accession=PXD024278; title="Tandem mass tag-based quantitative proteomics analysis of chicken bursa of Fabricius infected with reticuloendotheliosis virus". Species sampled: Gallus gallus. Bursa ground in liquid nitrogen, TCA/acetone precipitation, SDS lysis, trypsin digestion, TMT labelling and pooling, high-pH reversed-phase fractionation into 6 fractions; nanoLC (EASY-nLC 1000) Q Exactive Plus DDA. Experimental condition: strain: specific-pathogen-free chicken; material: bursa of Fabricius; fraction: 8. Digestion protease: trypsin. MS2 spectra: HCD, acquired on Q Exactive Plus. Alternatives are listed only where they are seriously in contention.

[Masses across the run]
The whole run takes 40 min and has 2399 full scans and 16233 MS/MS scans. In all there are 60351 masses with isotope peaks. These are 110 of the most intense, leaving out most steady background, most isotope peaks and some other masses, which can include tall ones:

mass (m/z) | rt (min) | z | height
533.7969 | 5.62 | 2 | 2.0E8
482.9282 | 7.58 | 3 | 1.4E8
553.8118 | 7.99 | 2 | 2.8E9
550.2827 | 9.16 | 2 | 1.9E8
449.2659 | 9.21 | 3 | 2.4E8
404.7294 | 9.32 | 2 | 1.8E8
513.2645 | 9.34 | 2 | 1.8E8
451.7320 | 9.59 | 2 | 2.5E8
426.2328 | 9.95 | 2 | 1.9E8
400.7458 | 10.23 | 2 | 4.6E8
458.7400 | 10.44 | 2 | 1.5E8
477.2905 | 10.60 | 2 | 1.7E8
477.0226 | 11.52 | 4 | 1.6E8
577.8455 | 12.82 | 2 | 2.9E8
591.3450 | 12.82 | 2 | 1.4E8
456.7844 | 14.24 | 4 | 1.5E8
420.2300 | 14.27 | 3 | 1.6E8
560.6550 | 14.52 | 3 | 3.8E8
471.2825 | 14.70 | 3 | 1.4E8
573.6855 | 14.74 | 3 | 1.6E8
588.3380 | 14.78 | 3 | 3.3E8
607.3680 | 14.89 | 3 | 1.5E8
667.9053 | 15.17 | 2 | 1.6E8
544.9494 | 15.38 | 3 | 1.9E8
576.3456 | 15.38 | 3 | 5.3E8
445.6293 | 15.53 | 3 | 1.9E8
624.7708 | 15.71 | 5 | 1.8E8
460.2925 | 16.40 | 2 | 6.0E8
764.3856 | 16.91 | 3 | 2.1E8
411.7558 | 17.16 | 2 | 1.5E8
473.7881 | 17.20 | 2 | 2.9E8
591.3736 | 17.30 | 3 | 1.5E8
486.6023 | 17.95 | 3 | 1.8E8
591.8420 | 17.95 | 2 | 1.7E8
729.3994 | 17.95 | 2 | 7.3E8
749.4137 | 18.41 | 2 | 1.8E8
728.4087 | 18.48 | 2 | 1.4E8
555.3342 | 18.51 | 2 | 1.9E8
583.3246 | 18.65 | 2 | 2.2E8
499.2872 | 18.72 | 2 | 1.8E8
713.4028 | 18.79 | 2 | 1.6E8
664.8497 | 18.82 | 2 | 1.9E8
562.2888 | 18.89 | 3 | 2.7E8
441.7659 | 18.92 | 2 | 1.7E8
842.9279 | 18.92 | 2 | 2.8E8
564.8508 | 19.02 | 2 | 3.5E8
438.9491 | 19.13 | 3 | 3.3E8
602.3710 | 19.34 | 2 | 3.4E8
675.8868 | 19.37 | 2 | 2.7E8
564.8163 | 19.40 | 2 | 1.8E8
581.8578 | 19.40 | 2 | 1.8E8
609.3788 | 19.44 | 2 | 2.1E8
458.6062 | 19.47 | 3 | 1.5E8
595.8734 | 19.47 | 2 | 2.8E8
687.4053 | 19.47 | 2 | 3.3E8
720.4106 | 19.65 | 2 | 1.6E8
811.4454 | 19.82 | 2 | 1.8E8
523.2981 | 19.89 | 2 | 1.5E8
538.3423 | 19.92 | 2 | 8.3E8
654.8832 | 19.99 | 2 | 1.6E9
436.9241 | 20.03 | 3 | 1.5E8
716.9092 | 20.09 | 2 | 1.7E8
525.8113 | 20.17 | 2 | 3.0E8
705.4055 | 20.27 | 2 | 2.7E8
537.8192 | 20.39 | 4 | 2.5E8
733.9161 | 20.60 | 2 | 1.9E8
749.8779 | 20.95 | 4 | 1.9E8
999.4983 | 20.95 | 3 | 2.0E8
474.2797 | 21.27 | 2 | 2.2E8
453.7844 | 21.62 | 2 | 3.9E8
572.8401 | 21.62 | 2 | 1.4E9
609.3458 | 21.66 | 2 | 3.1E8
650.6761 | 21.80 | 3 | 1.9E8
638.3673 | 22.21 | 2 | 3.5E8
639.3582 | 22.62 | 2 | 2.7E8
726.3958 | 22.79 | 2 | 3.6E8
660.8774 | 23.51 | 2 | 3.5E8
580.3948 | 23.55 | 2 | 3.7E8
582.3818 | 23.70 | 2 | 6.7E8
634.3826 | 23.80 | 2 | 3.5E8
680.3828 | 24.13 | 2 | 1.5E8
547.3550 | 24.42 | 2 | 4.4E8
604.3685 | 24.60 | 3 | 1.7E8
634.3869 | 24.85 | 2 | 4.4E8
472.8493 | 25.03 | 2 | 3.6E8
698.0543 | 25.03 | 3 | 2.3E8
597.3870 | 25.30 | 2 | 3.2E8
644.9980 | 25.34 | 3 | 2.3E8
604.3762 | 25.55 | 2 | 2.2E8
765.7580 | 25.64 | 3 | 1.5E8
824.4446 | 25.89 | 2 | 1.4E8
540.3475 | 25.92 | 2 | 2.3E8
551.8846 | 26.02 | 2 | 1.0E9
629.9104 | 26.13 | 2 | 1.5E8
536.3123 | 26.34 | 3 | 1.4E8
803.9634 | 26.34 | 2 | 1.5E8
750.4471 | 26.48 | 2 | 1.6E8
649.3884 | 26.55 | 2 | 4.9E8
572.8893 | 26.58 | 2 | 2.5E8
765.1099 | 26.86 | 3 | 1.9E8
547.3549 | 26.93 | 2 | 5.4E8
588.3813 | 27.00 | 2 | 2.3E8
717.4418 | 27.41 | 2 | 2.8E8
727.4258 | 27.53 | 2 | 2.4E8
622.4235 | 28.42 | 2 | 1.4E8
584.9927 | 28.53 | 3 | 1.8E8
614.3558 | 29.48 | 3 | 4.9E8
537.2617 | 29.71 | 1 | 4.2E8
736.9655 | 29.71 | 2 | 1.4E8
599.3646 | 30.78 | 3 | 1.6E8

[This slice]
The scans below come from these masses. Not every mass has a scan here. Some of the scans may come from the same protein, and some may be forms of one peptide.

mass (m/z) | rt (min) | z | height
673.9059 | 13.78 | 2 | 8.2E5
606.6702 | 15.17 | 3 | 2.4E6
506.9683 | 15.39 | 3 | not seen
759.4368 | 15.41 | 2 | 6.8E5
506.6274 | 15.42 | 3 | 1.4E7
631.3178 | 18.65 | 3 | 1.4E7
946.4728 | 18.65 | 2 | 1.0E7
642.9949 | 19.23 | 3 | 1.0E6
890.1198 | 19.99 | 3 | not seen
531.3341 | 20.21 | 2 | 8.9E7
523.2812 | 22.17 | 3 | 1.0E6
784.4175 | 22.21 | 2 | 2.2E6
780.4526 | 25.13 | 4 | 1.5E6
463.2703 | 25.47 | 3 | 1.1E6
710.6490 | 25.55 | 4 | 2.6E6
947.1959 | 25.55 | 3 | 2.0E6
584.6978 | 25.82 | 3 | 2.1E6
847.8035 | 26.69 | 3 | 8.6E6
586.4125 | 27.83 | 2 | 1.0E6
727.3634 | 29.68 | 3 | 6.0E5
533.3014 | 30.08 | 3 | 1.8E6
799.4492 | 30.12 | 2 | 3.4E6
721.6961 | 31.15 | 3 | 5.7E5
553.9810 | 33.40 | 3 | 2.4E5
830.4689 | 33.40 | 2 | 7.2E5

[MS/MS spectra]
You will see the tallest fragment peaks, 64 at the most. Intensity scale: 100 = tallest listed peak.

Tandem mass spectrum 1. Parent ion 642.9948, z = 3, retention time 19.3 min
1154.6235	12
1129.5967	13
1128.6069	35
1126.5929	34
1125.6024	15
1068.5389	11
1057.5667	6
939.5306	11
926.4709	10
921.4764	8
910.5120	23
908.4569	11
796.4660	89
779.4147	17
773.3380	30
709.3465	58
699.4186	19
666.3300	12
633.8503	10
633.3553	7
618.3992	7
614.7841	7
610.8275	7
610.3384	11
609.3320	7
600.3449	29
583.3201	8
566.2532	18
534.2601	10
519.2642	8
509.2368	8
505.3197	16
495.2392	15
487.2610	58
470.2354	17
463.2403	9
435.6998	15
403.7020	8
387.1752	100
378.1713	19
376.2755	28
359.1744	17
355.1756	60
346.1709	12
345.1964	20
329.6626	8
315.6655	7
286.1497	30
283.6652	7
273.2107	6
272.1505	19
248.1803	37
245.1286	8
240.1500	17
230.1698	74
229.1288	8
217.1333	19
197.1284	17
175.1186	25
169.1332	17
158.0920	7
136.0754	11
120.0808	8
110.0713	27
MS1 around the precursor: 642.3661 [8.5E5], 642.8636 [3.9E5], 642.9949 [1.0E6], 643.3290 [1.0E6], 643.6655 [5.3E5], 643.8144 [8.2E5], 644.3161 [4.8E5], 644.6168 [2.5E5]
Proposed sequence: [TMT6plex]-GM[Oxidation]HSDPFNPVLPTNR
Conf.: 99%
Fragment matches: {"387.1752": "b5^2", "796.4660": "y7", "230.1698": "intact tag", "709.3465": "b5-64", "487.2610": "y4", "286.1497": "b3^2", "773.3380": "b5", "600.3449": "y5", "110.0713": "immonium H", "175.1186": "y1", "910.5120": "y8", "217.1333": "internal PF-28", "699.4186": "y6", "378.1713": "b5-18^2", "566.2532": "b8^2", "197.1284": "internal PV", "169.1332": "internal PV-28", "470.2354": "y4-17", "435.6998": "b6^2", "1154.6235": "y10", "245.1286": "internal PF", "329.6626": "b4^2", "509.2368": "b7^2", "120.0808": "immonium F", "583.3201": "y5-17", "158.0920": "y1-17", "614.7841": "b9^2", "1057.5667": "y9"}
Likely also present: [TMT6plex]-DSSFIEK[TMT6plex], 2+, precursor 642.37. Ions: y1 376.2755, y2 505.3197, b3 519.2642, y3 618.3992, b4 666.3300, b5 779.4147, b6 908.4569, y6 939.5306

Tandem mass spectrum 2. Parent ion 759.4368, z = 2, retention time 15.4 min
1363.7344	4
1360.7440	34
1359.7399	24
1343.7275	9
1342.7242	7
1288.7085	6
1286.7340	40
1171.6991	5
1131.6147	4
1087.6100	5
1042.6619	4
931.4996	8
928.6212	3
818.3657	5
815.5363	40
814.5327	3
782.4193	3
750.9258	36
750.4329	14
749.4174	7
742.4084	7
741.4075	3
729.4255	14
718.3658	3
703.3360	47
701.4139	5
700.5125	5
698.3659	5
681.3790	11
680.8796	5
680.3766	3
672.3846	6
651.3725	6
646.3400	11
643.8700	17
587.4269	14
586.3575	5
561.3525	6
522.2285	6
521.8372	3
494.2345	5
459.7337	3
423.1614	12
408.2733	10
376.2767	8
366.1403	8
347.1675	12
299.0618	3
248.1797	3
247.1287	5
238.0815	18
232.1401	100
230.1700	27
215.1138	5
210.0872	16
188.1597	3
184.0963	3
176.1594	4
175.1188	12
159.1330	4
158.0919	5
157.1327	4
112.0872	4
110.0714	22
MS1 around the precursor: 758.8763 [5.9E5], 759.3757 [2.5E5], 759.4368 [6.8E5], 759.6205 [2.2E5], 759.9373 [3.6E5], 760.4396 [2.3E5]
Proposed sequence: [TMT6plex]-K[TMT6plex]LDLNEDGR
Conf.: 99%
Fragment matches: {"232.1401": "y2", "703.3360": "y6", "815.5363": "b3", "1286.7340": "b7", "750.9258": "prec-17^2", "230.1700": "intact tag", "643.8700": "b7^2", "750.4329": "prec-18^2", "587.4269": "b1", "347.1675": "y3", "175.1188": "y1", "672.3846": "b8^2", "158.0919": "y1-17", "586.3575": "b6^2", "818.3657": "y7", "1171.6991": "b6", "700.5125": "b2", "215.1138": "y2-17", "112.0872": "immonium R-17", "1042.6619": "b5", "521.8372": "b5^2", "928.6212": "b4"}

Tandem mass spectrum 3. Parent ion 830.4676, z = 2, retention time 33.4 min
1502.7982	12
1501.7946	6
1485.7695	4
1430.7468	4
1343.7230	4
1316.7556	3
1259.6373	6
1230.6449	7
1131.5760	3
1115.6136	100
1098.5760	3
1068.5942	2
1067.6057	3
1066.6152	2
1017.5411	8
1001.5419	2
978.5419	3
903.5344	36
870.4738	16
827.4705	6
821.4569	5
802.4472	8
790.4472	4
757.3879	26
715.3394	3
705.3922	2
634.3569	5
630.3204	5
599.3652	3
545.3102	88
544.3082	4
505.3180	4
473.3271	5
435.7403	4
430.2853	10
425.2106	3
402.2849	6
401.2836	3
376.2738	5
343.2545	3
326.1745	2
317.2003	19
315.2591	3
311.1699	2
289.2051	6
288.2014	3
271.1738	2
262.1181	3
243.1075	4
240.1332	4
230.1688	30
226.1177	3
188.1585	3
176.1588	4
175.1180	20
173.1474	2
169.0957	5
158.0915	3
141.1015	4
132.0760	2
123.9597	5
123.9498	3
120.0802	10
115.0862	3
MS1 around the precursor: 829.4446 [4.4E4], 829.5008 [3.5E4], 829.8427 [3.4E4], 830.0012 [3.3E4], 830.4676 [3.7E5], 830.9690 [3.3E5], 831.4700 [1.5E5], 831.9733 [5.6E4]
Proposed sequence: [TMT6plex]-SLDPDLFNQILR
Conf.: 99%
Fragment matches: {"1115.6136": "y9", "545.3102": "b3", "903.5344": "y7", "230.1688": "intact tag", "757.3879": "b5", "175.1180": "y1", "317.2003": "b1", "870.4738": "b6", "120.0802": "immonium F", "430.2853": "b2", "1017.5411": "b7", "1230.6449": "y10", "289.2051": "a1", "1259.6373": "b9", "402.2849": "a2", "821.4569": "prec-18^2", "1343.7230": "y11", "243.1075": "internal NQ", "790.4472": "y6", "1131.5760": "b8", "715.3394": "internal PDLFNQ", "262.1181": "internal FN", "288.2014": "y2", "158.0915": "y1-17", "401.2836": "y3", "271.1738": "y2-17", "1001.5419": "y8-17"}

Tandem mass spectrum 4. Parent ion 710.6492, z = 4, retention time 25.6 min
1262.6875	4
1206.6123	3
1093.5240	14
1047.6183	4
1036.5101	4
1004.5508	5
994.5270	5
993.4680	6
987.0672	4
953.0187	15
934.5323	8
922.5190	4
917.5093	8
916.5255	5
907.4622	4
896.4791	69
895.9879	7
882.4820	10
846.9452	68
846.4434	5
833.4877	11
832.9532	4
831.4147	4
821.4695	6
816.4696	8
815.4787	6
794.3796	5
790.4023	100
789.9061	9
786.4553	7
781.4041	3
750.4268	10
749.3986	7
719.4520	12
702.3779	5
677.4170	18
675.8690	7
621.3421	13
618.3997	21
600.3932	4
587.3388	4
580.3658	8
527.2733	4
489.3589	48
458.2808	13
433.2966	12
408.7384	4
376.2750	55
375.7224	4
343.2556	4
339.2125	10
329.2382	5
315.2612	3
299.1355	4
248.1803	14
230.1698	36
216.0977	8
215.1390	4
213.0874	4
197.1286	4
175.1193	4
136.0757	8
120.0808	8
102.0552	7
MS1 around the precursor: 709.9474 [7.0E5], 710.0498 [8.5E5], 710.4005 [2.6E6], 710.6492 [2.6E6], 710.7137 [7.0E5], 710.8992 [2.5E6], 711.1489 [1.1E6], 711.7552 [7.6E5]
Proposed sequence: [TMT6plex]-VEYQEDK[TMT6plex]NDLVITNTELK[TMT6plex] at M+1
Conf.: 99%
Fragment matches: {"790.4023": "b9^2", "896.4791": "b11^2", "846.9452": "b10^2", "376.2750": "y1", "489.3589": "y2", "230.1698": "intact tag", "618.3997": "y3", "953.0187": "b12^2", "621.3421": "b3", "458.2808": "b2", "719.4520": "y4", "833.4877": "y5", "934.5323": "y6", "216.0977": "internal TN", "917.5093": "y6-17", "816.4696": "y5-17", "136.0757": "immonium Y", "675.8690": "b7^2", "102.0552": "immonium E", "749.3986": "b4", "993.4680": "b6", "815.4787": "y5-18", "329.2382": "b1", "916.5255": "y6-18", "994.5270": "b13-18^2", "215.1390": "internal IT", "197.1286": "internal IT-18", "408.7384": "y5-17^2", "600.3932": "y3-18", "1047.6183": "y7", "781.4041": "b9-18^2"}

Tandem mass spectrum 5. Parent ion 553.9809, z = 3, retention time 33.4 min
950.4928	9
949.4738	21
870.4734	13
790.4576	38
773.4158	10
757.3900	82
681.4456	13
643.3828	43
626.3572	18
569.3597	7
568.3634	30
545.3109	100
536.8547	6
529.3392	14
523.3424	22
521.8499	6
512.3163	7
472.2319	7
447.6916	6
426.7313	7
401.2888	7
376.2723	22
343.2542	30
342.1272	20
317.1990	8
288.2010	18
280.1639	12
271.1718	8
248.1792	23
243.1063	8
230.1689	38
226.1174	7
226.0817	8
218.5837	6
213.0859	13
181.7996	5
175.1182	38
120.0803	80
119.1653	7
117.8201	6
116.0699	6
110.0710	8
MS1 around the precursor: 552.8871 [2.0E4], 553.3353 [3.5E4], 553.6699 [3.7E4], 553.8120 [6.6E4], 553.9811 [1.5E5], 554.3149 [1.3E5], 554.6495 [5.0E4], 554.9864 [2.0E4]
The same neutral mass as scan 3, in a different charge state and at about the same time. Recurring here: that scan's b1, b3, b5, b6, y1, y2, y3 and y6.
Proposed sequence: [TMT6plex]-SLDPDLFNQILR
Conf.: 99%
Fragment matches: {"545.3109": "b3", "757.3900": "b5", "120.0803": "immonium F", "643.3828": "y5", "175.1182": "y1", "790.4576": "y6", "230.1689": "intact tag", "288.2010": "y2", "626.3572": "y5-17", "529.3392": "y4", "213.0859": "internal DP", "870.4734": "b6", "773.4158": "y6-17", "317.1990": "b1", "271.1718": "y2-17", "243.1063": "internal NQ", "401.2888": "y3", "512.3163": "y4-17"}

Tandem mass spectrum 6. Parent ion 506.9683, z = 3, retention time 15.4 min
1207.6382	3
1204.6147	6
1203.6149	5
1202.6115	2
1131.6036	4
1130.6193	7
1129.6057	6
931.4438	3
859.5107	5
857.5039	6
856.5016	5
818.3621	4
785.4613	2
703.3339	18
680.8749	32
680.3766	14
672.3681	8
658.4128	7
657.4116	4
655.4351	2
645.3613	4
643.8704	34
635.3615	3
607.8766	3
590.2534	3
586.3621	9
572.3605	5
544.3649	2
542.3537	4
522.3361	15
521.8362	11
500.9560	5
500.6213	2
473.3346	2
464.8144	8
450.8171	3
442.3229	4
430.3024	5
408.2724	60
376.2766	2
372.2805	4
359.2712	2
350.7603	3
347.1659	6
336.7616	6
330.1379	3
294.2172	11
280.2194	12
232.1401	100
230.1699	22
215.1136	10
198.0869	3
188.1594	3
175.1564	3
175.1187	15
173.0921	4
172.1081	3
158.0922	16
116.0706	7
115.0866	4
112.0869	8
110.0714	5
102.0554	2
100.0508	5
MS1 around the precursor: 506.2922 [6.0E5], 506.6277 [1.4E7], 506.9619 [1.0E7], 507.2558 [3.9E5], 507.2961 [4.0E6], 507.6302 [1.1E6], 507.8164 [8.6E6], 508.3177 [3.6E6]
Proposed sequence: [TMT6plex]-K[TMT6plex]LDLNEDGR at M+1
Conf.: 90%
Fragment matches: {"232.1401": "y2", "408.2724": "b3^2", "643.8704": "b7^2", "230.1699": "intact tag", "703.3339": "y6", "158.0922": "y1-17", "522.3361": "b5^2 isotope", "175.1187": "y1", "521.8362": "b5^2", "294.2172": "b1^2", "215.1136": "y2-17", "586.3621": "b6^2", "112.0869": "immonium R-17", "464.8144": "b4^2", "347.1659": "y3", "500.9560": "prec-17^3", "818.3621": "y7", "931.4438": "y8", "590.2534": "y5", "635.3615": "b7-17^2", "350.7603": "b2^2", "330.1379": "y3-17", "102.0554": "immonium E", "500.6213": "prec-18^3"}

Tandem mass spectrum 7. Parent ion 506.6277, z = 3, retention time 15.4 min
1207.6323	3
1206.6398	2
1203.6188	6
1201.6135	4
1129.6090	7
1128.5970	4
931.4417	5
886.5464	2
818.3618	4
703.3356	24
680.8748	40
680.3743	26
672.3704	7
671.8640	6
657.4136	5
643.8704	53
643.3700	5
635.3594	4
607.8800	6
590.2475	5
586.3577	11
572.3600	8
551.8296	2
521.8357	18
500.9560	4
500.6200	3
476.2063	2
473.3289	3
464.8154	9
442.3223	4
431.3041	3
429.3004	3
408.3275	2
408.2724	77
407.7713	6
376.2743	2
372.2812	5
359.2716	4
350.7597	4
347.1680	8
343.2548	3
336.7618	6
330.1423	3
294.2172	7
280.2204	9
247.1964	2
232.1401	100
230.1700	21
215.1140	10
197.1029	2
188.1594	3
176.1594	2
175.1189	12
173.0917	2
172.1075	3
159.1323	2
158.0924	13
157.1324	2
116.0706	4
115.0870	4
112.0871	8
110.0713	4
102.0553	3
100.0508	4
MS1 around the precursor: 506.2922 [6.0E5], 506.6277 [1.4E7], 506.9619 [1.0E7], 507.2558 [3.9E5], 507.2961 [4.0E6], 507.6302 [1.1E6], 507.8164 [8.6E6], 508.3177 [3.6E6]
Same neutral mass as scan 2, in a different charge state and at about the same time. The peaks in common include scan 2's b5^2, b6^2, b7^2, y1, y2, y3, y6 and y7.
Proposed sequence: [TMT6plex]-K[TMT6plex]LDLNEDGR
Conf.: 99%
Fragment matches: {"232.1401": "y2", "408.2724": "b3^2", "643.8704": "b7^2", "703.3356": "y6", "230.1700": "intact tag", "521.8357": "b5^2", "158.0924": "y1-17", "175.1189": "y1", "586.3577": "b6^2", "215.1140": "y2-17", "464.8154": "b4^2", "347.1680": "y3", "112.0871": "immonium R-17", "294.2172": "b1^2", "931.4417": "y8", "590.2475": "y5", "350.7597": "b2^2", "818.3618": "y7", "500.9560": "prec-17^3", "635.3594": "b7-17^2", "102.0553": "immonium E", "330.1423": "y3-17", "500.6200": "prec-18^3", "476.2063": "y4"}

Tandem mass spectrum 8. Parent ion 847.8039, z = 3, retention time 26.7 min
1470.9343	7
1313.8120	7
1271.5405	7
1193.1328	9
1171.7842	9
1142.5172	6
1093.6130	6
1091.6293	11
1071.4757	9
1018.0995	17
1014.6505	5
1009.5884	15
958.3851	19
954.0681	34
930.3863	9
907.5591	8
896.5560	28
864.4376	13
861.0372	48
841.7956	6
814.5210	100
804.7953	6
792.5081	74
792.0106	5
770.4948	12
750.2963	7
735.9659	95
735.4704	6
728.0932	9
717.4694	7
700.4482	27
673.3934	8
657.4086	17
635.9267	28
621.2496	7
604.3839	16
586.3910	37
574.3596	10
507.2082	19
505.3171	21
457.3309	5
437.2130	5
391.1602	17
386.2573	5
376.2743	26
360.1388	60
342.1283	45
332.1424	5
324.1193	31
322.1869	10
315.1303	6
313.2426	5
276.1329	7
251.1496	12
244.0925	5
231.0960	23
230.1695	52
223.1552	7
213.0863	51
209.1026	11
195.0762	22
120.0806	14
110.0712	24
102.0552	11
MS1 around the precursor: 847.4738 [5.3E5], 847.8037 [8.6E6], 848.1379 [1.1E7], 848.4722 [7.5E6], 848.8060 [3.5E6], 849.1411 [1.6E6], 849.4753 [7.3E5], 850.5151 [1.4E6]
Proposed sequence: no confident match

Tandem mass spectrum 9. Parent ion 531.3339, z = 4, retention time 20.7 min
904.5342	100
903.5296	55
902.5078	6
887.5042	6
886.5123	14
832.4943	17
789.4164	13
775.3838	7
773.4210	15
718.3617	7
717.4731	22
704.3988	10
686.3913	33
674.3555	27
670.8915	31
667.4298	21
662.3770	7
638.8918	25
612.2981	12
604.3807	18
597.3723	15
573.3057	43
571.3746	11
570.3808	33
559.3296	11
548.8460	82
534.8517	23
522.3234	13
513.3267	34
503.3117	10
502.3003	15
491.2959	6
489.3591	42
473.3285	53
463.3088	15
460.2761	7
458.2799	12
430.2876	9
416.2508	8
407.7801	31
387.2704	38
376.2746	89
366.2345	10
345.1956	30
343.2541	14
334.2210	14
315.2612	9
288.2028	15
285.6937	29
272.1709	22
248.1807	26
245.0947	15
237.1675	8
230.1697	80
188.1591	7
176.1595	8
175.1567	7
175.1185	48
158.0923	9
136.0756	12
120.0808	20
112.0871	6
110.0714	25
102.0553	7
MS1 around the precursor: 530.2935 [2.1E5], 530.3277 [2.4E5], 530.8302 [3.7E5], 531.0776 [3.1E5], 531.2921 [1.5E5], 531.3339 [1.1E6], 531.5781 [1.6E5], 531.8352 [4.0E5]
Proposed sequence: [TMT6plex]-LK[TMT6plex]NPNAPM[Oxidation]LPPPK[TMT6plex] at M+2
Conf.: 90%
Fragment matches: {"376.2746": "y1", "548.8460": "b6^2", "230.1697": "intact tag", "473.3285": "y2", "513.3267": "b5^2", "570.3808": "y3", "407.7801": "b3^2", "670.8915": "b8^2", "285.6937": "y3^2", "667.4298": "y4", "597.3723": "b7^2", "343.2541": "b1", "334.2210": "y4^2", "315.2612": "a1", "237.1675": "y2^2", "662.3770": "b8-17^2"}

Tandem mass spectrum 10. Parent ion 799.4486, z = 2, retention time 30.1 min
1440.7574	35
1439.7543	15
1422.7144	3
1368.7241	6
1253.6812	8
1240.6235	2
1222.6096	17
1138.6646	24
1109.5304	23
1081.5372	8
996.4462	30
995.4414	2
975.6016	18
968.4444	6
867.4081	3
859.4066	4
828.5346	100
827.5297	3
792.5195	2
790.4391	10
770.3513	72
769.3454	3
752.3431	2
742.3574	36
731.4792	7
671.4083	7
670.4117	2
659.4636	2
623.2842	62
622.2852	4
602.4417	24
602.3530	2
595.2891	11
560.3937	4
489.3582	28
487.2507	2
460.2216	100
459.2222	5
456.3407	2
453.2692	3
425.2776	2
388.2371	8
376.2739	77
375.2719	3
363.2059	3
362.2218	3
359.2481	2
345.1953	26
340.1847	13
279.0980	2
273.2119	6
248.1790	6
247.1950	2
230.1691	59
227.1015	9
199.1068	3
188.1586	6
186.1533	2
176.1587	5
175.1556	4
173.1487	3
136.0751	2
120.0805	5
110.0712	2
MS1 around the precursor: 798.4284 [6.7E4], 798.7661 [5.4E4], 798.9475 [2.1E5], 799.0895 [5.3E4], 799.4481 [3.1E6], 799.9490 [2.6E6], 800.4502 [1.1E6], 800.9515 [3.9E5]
Proposed sequence: [TMT6plex]-DDYFPELIK[TMT6plex]
Conf.: 99%
Fragment matches: {"460.2216": "b2", "828.5346": "y5", "376.2739": "y1", "770.3513": "b4", "623.2842": "b3", "230.1691": "intact tag", "742.3574": "a4", "996.4462": "b6", "489.3582": "y2", "345.1953": "b1", "602.4417": "y3", "1138.6646": "y7", "1109.5304": "b7", "975.6016": "y6", "1222.6096": "b8", "340.1847": "internal PEL", "595.2891": "a3", "790.4391": "prec-18^2", "227.1015": "internal PE", "1253.6812": "y8", "1081.5372": "a7", "731.4792": "y4", "968.4444": "a6", "120.0805": "immonium F", "199.1068": "internal PE-28", "867.4081": "b5", "453.2692": "internal PELI", "136.0751": "immonium Y", "359.2481": "y1-17", "752.3431": "b4-18", "279.0980": "internal DY", "487.2507": "internal FPEL"}

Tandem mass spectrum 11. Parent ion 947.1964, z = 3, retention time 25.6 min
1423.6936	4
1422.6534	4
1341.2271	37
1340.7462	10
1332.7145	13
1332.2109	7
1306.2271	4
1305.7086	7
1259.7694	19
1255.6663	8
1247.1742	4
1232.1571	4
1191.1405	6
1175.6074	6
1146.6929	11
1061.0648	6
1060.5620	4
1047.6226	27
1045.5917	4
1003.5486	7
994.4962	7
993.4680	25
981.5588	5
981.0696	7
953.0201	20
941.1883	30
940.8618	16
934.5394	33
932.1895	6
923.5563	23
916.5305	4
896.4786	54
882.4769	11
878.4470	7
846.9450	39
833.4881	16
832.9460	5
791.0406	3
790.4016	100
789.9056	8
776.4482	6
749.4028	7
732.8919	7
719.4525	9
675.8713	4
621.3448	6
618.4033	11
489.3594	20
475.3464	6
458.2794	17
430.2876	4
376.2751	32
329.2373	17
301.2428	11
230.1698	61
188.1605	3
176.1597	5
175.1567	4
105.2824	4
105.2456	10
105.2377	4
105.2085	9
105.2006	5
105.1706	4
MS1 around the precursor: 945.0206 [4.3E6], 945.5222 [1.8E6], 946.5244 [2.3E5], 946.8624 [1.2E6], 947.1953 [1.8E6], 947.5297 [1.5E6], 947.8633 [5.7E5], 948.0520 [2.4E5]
Proposed sequence: [TMT6plex]-VEYQEDK[TMT6plex]NDLVITNTELK[TMT6plex] at M+1
Conf.: 99%
Fragment matches: {"790.4016": "b9^2", "230.1698": "intact tag", "896.4786": "b11^2", "846.9450": "b10^2", "934.5394": "y6", "376.2751": "y1", "941.1883": "prec-17^3", "1047.6226": "y7", "993.4680": "b6", "923.5563": "y12^2", "953.0201": "b12^2", "489.3594": "y2", "1259.7694": "y9", "458.2794": "b2", "329.2373": "b1", "940.8618": "prec-18^3", "833.4881": "y5", "1332.7145": "b7-18", "1146.6929": "y8", "301.2428": "a1", "618.4033": "y3", "719.4525": "y4", "1255.6663": "y17^2", "1003.5486": "b13^2", "981.0696": "y13^2", "878.4470": "b5", "749.4028": "b4", "732.8919": "b8^2", "1061.0648": "b14^2 isotope", "1191.1405": "y16^2", "621.3448": "b3", "1175.6074": "b16^2", "1060.5620": "b14^2", "430.2876": "a2", "916.5305": "y6-18", "1247.1742": "y17-17^2", "675.8713": "b7^2", "1232.1571": "b17^2", "1045.5917": "y14^2"}

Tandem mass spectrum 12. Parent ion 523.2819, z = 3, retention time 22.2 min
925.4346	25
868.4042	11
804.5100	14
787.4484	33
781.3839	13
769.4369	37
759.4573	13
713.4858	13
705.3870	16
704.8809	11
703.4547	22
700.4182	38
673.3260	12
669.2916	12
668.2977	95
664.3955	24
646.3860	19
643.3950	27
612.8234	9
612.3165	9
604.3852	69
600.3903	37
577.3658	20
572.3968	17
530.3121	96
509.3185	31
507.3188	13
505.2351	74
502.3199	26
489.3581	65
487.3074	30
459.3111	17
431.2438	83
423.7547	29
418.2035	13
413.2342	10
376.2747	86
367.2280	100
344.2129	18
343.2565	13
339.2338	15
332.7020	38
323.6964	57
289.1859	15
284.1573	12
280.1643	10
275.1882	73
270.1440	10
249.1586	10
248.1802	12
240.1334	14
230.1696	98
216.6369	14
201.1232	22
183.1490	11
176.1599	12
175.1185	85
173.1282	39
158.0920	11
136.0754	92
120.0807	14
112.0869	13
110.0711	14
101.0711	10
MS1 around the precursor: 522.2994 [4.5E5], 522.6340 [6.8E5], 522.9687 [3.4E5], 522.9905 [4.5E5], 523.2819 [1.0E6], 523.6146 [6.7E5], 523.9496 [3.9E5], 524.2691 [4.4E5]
Proposed sequence: [TMT6plex]-NSVLGSLYSQDR
Conf.: 99%
Fragment matches: {"230.1696": "intact tag", "530.3121": "b3", "668.2977": "y5", "136.0754": "immonium Y", "175.1185": "y1", "431.2438": "b2", "505.2351": "y4", "700.4182": "b5", "769.4369": "b6-18", "787.4484": "b6", "643.3950": "b4", "502.3199": "a3", "925.4346": "y8", "344.2129": "b1", "781.3839": "y6", "418.2035": "y3", "112.0869": "immonium R-17", "759.4573": "a6", "158.0920": "y1-17", "101.0711": "immonium Q", "413.2342": "b2-18"}

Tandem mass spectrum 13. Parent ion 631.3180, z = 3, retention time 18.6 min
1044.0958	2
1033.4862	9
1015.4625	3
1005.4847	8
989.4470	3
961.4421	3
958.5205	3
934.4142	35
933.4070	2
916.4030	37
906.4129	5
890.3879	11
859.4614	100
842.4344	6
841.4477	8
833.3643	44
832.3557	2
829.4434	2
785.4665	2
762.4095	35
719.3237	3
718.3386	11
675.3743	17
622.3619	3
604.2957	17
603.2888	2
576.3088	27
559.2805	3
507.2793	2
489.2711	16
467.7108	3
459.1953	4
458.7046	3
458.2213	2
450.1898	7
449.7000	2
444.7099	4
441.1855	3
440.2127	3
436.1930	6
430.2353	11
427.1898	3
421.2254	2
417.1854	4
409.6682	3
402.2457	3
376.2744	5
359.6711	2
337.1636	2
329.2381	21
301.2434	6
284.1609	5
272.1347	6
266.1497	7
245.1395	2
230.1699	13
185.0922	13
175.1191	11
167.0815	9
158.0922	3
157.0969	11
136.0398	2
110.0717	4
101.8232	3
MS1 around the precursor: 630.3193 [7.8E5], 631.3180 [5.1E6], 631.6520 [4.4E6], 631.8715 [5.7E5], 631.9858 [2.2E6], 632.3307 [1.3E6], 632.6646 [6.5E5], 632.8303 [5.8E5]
Proposed sequence: [TMT6plex]-VC[Carbamidomethyl]DNDTVPSVSSINR
Conf.: 99%
Fragment matches: {"859.4614": "y8", "833.3643": "b5", "916.4030": "b6-18", "934.4142": "b6", "762.4095": "y7", "576.3088": "y5", "329.2381": "b1", "675.3743": "y6", "604.2957": "b3", "489.2711": "b2", "230.1699": "intact tag", "185.0922": "internal PS", "175.1191": "y1", "718.3386": "b4", "157.0969": "internal PS-28", "430.2353": "y8^2", "167.0815": "internal PS-18", "1033.4862": "b7", "841.4477": "y8-18", "1005.4847": "a7", "266.1497": "internal VPS-18", "842.4344": "y8-17", "272.1347": "y2-17", "301.2434": "a1", "284.1609": "internal VPS", "906.4129": "a6", "559.2805": "y5-17", "1015.4625": "b7-18", "158.0922": "y1-17", "402.2457": "y3", "458.2213": "internal PSVSS", "245.1395": "y4^2", "421.2254": "y8-18^2"}

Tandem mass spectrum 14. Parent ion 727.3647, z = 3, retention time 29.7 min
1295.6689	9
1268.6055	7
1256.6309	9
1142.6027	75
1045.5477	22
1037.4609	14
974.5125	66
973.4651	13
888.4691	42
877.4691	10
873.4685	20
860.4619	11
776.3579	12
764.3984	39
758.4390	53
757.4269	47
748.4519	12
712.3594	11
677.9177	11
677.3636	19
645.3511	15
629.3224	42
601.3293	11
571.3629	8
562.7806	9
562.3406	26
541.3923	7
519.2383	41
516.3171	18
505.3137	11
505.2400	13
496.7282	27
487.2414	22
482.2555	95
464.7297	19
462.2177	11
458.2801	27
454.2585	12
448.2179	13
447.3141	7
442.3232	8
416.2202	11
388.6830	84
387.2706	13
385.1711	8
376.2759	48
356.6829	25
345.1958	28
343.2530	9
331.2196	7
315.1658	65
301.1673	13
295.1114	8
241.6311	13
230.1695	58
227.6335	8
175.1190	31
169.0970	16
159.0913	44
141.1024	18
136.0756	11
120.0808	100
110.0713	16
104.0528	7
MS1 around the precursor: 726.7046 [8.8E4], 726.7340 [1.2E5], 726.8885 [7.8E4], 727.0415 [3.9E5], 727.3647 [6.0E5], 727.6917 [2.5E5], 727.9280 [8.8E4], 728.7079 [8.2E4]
Proposed sequence: [TMT6plex]-DHFM[Oxidation]FNPATDIEEIVR at M+1
Conf.: 99%
Fragment matches: {"120.0808": "immonium F", "482.2555": "b2", "388.6830": "b4^2", "1142.6027": "y10", "974.5125": "y8", "315.1658": "b3^2", "230.1695": "intact tag", "758.4390": "y6", "629.3224": "b3", "519.2383": "b6^2", "175.1190": "y1", "345.1958": "b1", "1045.5477": "y9", "873.4685": "y7", "516.3171": "y4", "141.1024": "internal PA-28", "169.0970": "internal PA", "110.0713": "immonium H", "645.3511": "y5", "1037.4609": "b6", "973.4651": "b6-64", "241.6311": "b2^2", "387.2706": "y3", "776.3579": "b4", "454.2585": "a2", "462.2177": "b5^2", "601.3293": "a3", "712.3594": "b4-64", "385.1711": "internal PATD", "295.1114": "internal FM[Oxidation]", "104.0528": "immonium M"}

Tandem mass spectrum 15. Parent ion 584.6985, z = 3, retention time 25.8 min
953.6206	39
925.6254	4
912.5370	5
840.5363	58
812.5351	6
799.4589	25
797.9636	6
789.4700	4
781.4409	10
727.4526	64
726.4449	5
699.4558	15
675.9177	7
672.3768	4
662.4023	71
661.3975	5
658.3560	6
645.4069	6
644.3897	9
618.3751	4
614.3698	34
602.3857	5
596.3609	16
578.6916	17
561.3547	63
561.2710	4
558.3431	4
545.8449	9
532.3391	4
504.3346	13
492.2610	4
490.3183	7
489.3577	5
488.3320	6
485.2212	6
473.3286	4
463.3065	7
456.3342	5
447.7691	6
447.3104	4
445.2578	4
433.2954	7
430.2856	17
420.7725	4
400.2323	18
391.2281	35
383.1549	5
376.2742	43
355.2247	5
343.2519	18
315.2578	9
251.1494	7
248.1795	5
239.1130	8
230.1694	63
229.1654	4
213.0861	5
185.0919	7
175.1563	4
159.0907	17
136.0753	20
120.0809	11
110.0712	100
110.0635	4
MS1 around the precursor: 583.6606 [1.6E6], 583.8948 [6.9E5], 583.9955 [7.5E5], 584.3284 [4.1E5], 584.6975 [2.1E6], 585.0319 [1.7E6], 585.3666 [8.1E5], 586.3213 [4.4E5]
Proposed sequence: [TMT6plex]-ISPSILLHTGQK[TMT6plex]
Conf.: 99%
Fragment matches: {"110.0712": "immonium H", "662.4023": "y4", "727.4526": "b5", "230.1694": "intact tag", "561.3547": "y3", "840.5363": "b6", "376.2742": "y1", "953.6206": "b7", "391.2281": "y5-18^2", "614.3698": "b4", "799.4589": "y5", "343.2519": "b1", "400.2323": "y5^2", "578.6916": "prec-18^3", "430.2856": "b2", "596.3609": "b9^2", "699.4558": "a5", "504.3346": "y2", "781.4409": "y5-18", "644.3897": "y4-18", "545.8449": "b8^2", "315.2578": "a1", "239.1130": "internal HT", "251.1494": "internal LH", "185.0919": "internal SP", "447.7691": "y6-18^2", "912.5370": "y6", "661.3975": "internal PSILLH", "925.6254": "a7"}

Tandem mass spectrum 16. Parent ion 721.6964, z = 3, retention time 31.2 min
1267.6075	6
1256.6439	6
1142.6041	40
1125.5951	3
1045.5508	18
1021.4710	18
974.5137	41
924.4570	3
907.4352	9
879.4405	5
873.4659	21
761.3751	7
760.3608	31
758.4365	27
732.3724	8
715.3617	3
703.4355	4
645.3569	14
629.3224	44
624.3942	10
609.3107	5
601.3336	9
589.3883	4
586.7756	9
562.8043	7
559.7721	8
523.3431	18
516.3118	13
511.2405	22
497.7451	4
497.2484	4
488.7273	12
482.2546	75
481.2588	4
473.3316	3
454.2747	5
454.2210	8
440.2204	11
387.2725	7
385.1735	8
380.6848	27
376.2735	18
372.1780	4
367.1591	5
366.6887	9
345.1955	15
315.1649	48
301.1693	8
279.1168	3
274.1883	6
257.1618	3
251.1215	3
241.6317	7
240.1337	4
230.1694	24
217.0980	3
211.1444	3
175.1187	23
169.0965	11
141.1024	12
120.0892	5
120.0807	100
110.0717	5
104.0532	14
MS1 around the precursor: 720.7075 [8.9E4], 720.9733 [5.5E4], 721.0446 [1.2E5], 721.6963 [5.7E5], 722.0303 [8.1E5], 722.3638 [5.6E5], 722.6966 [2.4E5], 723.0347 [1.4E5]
Proposed sequence: [TMT6plex]-DHFMFNPATDIEEIVR
Conf.: 99%
Fragment matches: {"120.0807": "immonium F", "482.2546": "b2", "315.1649": "b3^2", "629.3224": "b3", "974.5137": "y8", "1142.6041": "y10", "760.3608": "b4", "380.6848": "b4^2", "758.4365": "y6", "230.1694": "intact tag", "175.1187": "y1", "511.2405": "b6^2", "873.4659": "y7", "1045.5508": "y9", "1021.4710": "b6", "345.1955": "b1", "104.0532": "immonium M", "645.3569": "y5", "516.3118": "y4", "141.1024": "internal PA-28", "169.0965": "internal PA", "907.4352": "b5", "601.3336": "a3", "586.7756": "b8-17^2", "385.1735": "internal PATD", "454.2210": "b5^2", "732.3724": "a4", "559.7721": "b7^2", "241.6317": "b2^2", "387.2725": "y3", "562.8043": "y10-18^2", "274.1883": "y2", "1256.6439": "y11", "110.0717": "immonium H", "879.4405": "a5", "372.1780": "internal IEE", "279.1168": "internal FM", "257.1618": "y2-17", "251.1215": "internal FM-28"}

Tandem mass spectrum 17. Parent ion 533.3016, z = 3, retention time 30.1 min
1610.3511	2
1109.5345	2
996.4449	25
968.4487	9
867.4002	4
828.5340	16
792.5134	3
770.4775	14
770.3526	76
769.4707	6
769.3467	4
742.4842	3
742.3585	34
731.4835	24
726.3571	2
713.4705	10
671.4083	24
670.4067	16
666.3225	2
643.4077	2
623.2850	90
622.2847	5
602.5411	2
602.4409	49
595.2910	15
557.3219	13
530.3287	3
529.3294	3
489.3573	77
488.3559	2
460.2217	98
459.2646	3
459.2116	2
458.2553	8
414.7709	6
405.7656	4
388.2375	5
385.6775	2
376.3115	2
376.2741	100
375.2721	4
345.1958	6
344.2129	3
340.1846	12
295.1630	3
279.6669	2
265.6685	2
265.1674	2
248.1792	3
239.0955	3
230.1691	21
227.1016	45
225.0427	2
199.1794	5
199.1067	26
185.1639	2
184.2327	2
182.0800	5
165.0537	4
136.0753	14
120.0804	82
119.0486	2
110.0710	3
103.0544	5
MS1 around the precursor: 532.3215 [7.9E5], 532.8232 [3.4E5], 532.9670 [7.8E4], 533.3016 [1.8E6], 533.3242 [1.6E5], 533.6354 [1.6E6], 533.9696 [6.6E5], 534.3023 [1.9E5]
Same neutral mass as scan 10, in a different charge state and at about the same time. Shared peaks include scan 10's b5, b6, b7, y1, y2, y3, y4 and y5.
Proposed sequence: [TMT6plex]-DDYFPELIK[TMT6plex]
Conf.: 99%
Fragment matches: {"376.2741": "y1", "460.2217": "b2", "623.2850": "b3", "120.0804": "immonium F", "489.3573": "y2", "770.3526": "b4", "602.4409": "y3", "227.1016": "internal PE", "742.3585": "a4", "199.1067": "internal PE-28", "996.4449": "b6", "731.4835": "y4", "230.1691": "intact tag", "828.5340": "y5", "595.2910": "a3", "136.0753": "immonium Y", "340.1846": "internal PEL", "713.4705": "y4-18", "968.4487": "a6", "414.7709": "y5^2", "345.1958": "b1", "405.7656": "y5-18^2", "867.4002": "b5", "1109.5345": "b7"}

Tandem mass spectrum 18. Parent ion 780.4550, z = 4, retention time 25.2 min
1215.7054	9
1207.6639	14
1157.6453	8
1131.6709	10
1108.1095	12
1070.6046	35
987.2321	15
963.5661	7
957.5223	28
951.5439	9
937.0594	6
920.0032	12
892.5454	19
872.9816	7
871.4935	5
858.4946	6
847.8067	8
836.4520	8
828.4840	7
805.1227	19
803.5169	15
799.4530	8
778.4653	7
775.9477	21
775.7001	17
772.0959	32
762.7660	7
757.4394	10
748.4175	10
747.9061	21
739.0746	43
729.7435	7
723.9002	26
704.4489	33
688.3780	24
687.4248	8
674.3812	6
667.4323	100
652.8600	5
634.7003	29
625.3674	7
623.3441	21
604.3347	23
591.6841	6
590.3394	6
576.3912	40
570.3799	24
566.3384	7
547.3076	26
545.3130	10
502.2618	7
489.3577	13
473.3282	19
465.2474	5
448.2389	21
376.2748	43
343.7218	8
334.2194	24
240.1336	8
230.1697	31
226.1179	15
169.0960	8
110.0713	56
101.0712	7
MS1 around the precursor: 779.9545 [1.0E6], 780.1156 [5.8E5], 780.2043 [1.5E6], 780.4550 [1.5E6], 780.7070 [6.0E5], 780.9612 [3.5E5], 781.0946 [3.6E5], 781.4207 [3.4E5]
Proposed sequence: [TMT6plex]-SLDK[TMT6plex]NNDGK[TMT6plex]IEPSEVVQSLK[TMT6plex] at M+2
Conf.: 99%
Fragment matches: {"739.0746": "b14^3", "376.2748": "y1", "576.3912": "y3", "704.4489": "y4", "772.0959": "b15^3", "230.1697": "intact tag", "634.7003": "b11^3", "775.9477": "prec-17^4 isotope", "623.3441": "b7^2", "805.1227": "b16^3", "775.7001": "prec-17^4", "803.5169": "y5", "489.3577": "y2", "1108.1095": "b14^2", "545.3130": "b3", "1215.7054": "y9", "951.5439": "b11^2", "687.4248": "y4-17", "1157.6453": "b15^2", "343.7218": "y4-18^2", "847.8067": "b17^3", "101.0712": "immonium Q", "591.6841": "b10^3"}

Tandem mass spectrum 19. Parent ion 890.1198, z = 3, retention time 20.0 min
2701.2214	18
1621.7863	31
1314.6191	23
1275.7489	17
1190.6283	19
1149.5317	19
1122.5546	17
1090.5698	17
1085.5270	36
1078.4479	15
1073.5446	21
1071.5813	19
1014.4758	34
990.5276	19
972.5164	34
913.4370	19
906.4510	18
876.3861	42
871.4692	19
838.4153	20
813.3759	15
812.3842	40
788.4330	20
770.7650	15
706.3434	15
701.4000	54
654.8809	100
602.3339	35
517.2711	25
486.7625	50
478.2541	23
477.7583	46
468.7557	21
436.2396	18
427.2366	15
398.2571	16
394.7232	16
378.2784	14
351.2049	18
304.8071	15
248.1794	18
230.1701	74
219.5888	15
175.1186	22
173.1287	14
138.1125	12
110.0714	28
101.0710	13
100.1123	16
Proposed sequence: [TMT6plex]-TAEAVSTTVTVTQATTPM[Oxidation]DENVR at M+1
Conf.: 80%
Also possible: [TMT6plex]-TAEAVSTTVTVTQATTP[Oxidation]MDENVR at M+1 (prob. 10%)
The site of the modification is ambiguous.
Fragment matches under the best match: {"230.1701": "intact tag", "701.4000": "b5", "876.3861": "y7", "812.3842": "y7-64", "602.3339": "b4", "1014.4758": "y9-64", "972.5164": "b8-18", "517.2711": "y4", "1314.6191": "y12-64", "175.1186": "y1", "788.4330": "b6", "913.4370": "y8-64", "990.5276": "b8", "1071.5813": "b9-18", "871.4692": "b7-18", "101.0710": "immonium Q"}

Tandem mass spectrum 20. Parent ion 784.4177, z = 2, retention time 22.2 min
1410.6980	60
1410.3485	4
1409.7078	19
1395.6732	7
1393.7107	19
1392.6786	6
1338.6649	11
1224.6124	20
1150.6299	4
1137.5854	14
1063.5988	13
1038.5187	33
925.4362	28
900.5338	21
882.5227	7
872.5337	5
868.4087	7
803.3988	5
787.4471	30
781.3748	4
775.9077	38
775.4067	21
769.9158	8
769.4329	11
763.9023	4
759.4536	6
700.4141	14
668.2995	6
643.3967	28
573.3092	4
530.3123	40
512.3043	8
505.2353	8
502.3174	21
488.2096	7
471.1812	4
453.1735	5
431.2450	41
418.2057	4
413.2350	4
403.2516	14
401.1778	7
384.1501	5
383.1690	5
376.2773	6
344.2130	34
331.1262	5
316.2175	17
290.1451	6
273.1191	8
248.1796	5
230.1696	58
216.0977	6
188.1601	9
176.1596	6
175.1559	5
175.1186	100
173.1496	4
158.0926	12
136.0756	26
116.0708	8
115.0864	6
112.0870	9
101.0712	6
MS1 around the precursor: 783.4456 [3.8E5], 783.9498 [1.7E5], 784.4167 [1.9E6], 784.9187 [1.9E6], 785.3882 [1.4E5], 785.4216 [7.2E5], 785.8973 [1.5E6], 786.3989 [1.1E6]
Same neutral mass as scan 12, in a different charge state and at about the same time. Recurring here: that scan's b5, b6, y1, y3, y4, y5, y6 and y8.
Proposed sequence: [TMT6plex]-NSVLGSLYSQDR
Conf.: 99%
Fragment matches: {"175.1186": "y1", "230.1696": "intact tag", "431.2450": "b2", "530.3123": "b3", "775.9077": "prec-17^2", "344.2130": "b1", "1038.5187": "y9", "787.4471": "b6", "643.3967": "b4", "925.4362": "y8", "136.0756": "immonium Y", "775.4067": "prec-18^2", "502.3174": "a3", "900.5338": "b7", "1224.6124": "y11", "1393.7107": "b11", "316.2175": "a1", "403.2516": "a2", "1137.5854": "y10", "700.4141": "b5", "1063.5988": "b8", "158.0926": "y1-17", "769.4329": "b6-18", "112.0870": "immonium R-17", "505.2353": "y4", "273.1191": "y2-17", "512.3043": "b3-18", "401.1778": "y3-17", "882.5227": "b7-18", "488.2096": "y4-17", "868.4087": "y7", "668.2995": "y5", "759.4536": "a6", "290.1451": "y2", "216.0977": "internal SQ", "101.0712": "immonium Q", "872.5337": "a7", "331.1262": "internal SQD", "418.2057": "y3", "1150.6299": "b9", "413.2350": "b2-18", "781.3748": "y6"}

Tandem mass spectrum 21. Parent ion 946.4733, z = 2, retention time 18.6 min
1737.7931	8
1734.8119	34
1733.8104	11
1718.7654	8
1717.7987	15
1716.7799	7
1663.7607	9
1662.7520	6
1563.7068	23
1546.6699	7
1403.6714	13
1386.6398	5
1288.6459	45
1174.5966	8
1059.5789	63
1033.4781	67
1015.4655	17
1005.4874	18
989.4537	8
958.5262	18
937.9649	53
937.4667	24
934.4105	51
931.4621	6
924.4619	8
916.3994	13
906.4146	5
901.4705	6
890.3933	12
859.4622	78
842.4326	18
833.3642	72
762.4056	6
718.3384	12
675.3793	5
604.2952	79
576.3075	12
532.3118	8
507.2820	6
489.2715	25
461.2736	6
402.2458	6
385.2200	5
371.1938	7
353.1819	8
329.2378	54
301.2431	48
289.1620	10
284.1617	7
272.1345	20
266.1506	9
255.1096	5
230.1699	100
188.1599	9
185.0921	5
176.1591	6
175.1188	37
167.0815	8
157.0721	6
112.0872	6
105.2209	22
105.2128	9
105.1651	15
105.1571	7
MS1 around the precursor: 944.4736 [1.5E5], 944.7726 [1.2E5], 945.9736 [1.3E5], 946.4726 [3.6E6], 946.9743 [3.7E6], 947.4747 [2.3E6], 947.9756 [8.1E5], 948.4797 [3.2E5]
The same neutral mass as scan 13, at another charge and at about the same time. The peaks in common include scan 13's b6, b7, y1, y3, y5, y6, y7 and y8.
Proposed sequence: [TMT6plex]-VC[Carbamidomethyl]DNDTVPSVSSINR
Conf.: 99%
Fragment matches: {"230.1699": "intact tag", "604.2952": "b3", "859.4622": "y8", "833.3642": "b5", "1033.4781": "b7", "1059.5789": "y10", "329.2378": "b1", "937.9649": "prec-17^2", "934.4105": "b6", "301.2431": "a1", "1288.6459": "y12", "175.1188": "y1", "489.2715": "b2", "937.4667": "prec-18^2", "1563.7068": "y14", "272.1345": "y2-17", "842.4326": "y8-17", "958.5262": "y9", "1005.4874": "a7", "1015.4655": "b7-18", "916.3994": "b6-18", "1403.6714": "b11", "576.3075": "y5", "718.3384": "b4", "289.1620": "y2", "266.1506": "internal VPS-18", "1174.5966": "y11", "167.0815": "internal PS-18", "371.1938": "internal PSVS", "1546.6699": "y14-17", "284.1617": "internal VPS", "762.4056": "y7", "112.0872": "immonium R-17", "402.2458": "y3", "461.2736": "a2", "385.2200": "y3-17", "185.0921": "internal PS", "906.4146": "a6", "1386.6398": "b11-17", "675.3793": "y6"}

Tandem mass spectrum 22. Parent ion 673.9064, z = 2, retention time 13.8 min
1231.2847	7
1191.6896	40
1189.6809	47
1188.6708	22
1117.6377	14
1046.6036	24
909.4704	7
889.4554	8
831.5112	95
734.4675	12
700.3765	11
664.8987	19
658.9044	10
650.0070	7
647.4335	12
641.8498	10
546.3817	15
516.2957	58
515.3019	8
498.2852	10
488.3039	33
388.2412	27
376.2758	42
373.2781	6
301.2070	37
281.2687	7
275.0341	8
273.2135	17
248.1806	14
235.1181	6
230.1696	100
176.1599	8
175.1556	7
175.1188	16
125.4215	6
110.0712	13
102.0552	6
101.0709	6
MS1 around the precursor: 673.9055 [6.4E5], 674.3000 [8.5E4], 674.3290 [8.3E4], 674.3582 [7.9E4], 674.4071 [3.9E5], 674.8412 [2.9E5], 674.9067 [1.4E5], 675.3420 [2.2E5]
Proposed sequence: [TMT6plex]-ASQPSTGLK[TMT6plex]
Conf.: 99%
Fragment matches: {"230.1696": "intact tag", "831.5112": "y6", "516.2957": "b3", "376.2758": "y1", "301.2070": "b1", "488.3039": "a3", "388.2412": "b2", "1046.6036": "y8", "664.8987": "prec-18^2", "273.2135": "a1", "546.3817": "y3", "734.4675": "y5", "647.4335": "y4", "700.3765": "b5", "498.2852": "b3-18", "515.3019": "y8-17^2", "101.0709": "immonium Q"}

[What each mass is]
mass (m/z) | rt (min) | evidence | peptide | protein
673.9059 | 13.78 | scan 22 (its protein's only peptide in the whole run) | [TMT6plex]-ASQPSTGLK[TMT6plex] | LAMA4 (rests on one peptide)
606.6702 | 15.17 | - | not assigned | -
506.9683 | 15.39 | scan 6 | [TMT6plex]-K[TMT6plex]LDLNEDGR at M+1 | SLC25A24
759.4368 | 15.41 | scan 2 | [TMT6plex]-K[TMT6plex]LDLNEDGR | SLC25A24
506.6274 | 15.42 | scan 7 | [TMT6plex]-K[TMT6plex]LDLNEDGR | SLC25A24
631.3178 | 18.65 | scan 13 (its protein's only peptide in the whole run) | [TMT6plex]-VC[Carbamidomethyl]DNDTVPSVSSINR | PAX5 (rests on one peptide)
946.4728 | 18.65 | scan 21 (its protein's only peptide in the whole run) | [TMT6plex]-VC[Carbamidomethyl]DNDTVPSVSSINR | PAX5 (rests on one peptide)
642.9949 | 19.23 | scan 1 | [TMT6plex]-GM[Oxidation]HSDPFNPVLPTNR | RPAP3
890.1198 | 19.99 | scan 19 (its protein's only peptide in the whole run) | [TMT6plex]-TAEAVSTTVTVTQATTPM[Oxidation]DENVR at M+1 (site uncertain) | LAMA4 (rests on one peptide)
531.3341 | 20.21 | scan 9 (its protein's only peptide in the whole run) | [TMT6plex]-LK[TMT6plex]NPNAPM[Oxidation]LPPPK[TMT6plex] at M+2 | U2SURP (rests on one peptide)
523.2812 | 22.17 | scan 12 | [TMT6plex]-NSVLGSLYSQDR | SETD3
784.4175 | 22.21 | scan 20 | [TMT6plex]-NSVLGSLYSQDR | SETD3
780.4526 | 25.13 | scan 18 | [TMT6plex]-SLDK[TMT6plex]NNDGK[TMT6plex]IEPSEVVQSLK[TMT6plex] at M+2 | SLC25A24
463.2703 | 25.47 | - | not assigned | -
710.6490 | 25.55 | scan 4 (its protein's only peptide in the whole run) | [TMT6plex]-VEYQEDK[TMT6plex]NDLVITNTELK[TMT6plex] at M+1 | CAP2 (rests on one peptide)
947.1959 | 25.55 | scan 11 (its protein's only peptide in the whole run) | [TMT6plex]-VEYQEDK[TMT6plex]NDLVITNTELK[TMT6plex] at M+1 | CAP2 (rests on one peptide)
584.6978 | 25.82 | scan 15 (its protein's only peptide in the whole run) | [TMT6plex]-ISPSILLHTGQK[TMT6plex] | MT-ND5 (rests on one peptide)
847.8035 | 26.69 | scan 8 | not assigned | -
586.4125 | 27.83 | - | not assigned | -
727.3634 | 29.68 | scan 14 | [TMT6plex]-DHFM[Oxidation]FNPATDIEEIVR at M+1 | SLC25A24
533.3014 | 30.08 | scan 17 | [TMT6plex]-DDYFPELIK[TMT6plex] | SETD3
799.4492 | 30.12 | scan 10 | [TMT6plex]-DDYFPELIK[TMT6plex] | SETD3
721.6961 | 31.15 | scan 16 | [TMT6plex]-DHFMFNPATDIEEIVR | SLC25A24
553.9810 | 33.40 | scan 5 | [TMT6plex]-SLDPDLFNQILR | RPAP3
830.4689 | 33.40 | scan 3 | [TMT6plex]-SLDPDLFNQILR | RPAP3

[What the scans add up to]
- Scans 1, 3 and 5: 2 peptides of RNA polymerase II-associated protein 3 (RPAP3, Q5ZKQ3). These scans cover residues 159-173 and 583-594 of its 665 residues.
- Scans 2, 6, 7, 14, 16 and 18: 3 peptides of Solute carrier family 25 member 24 (SLC25A24, A0A8V0Y723). These scans cover residues 30-38, 97-116 and 149-164 of its 588 residues.
- Scans 10, 12, 17 and 20: 2 peptides of Actin-histidine N-methyltransferase (SETD3, Q5ZML9). These scans cover residues 76-84 and 136-147 of its 593 residues.
- Scans 19 and 22: 2 peptides of Laminin subunit alpha-4 (LAMA4, A0A8V0YML3). These scans cover residues 740-762 and 1439-1447 of its 1673 residues.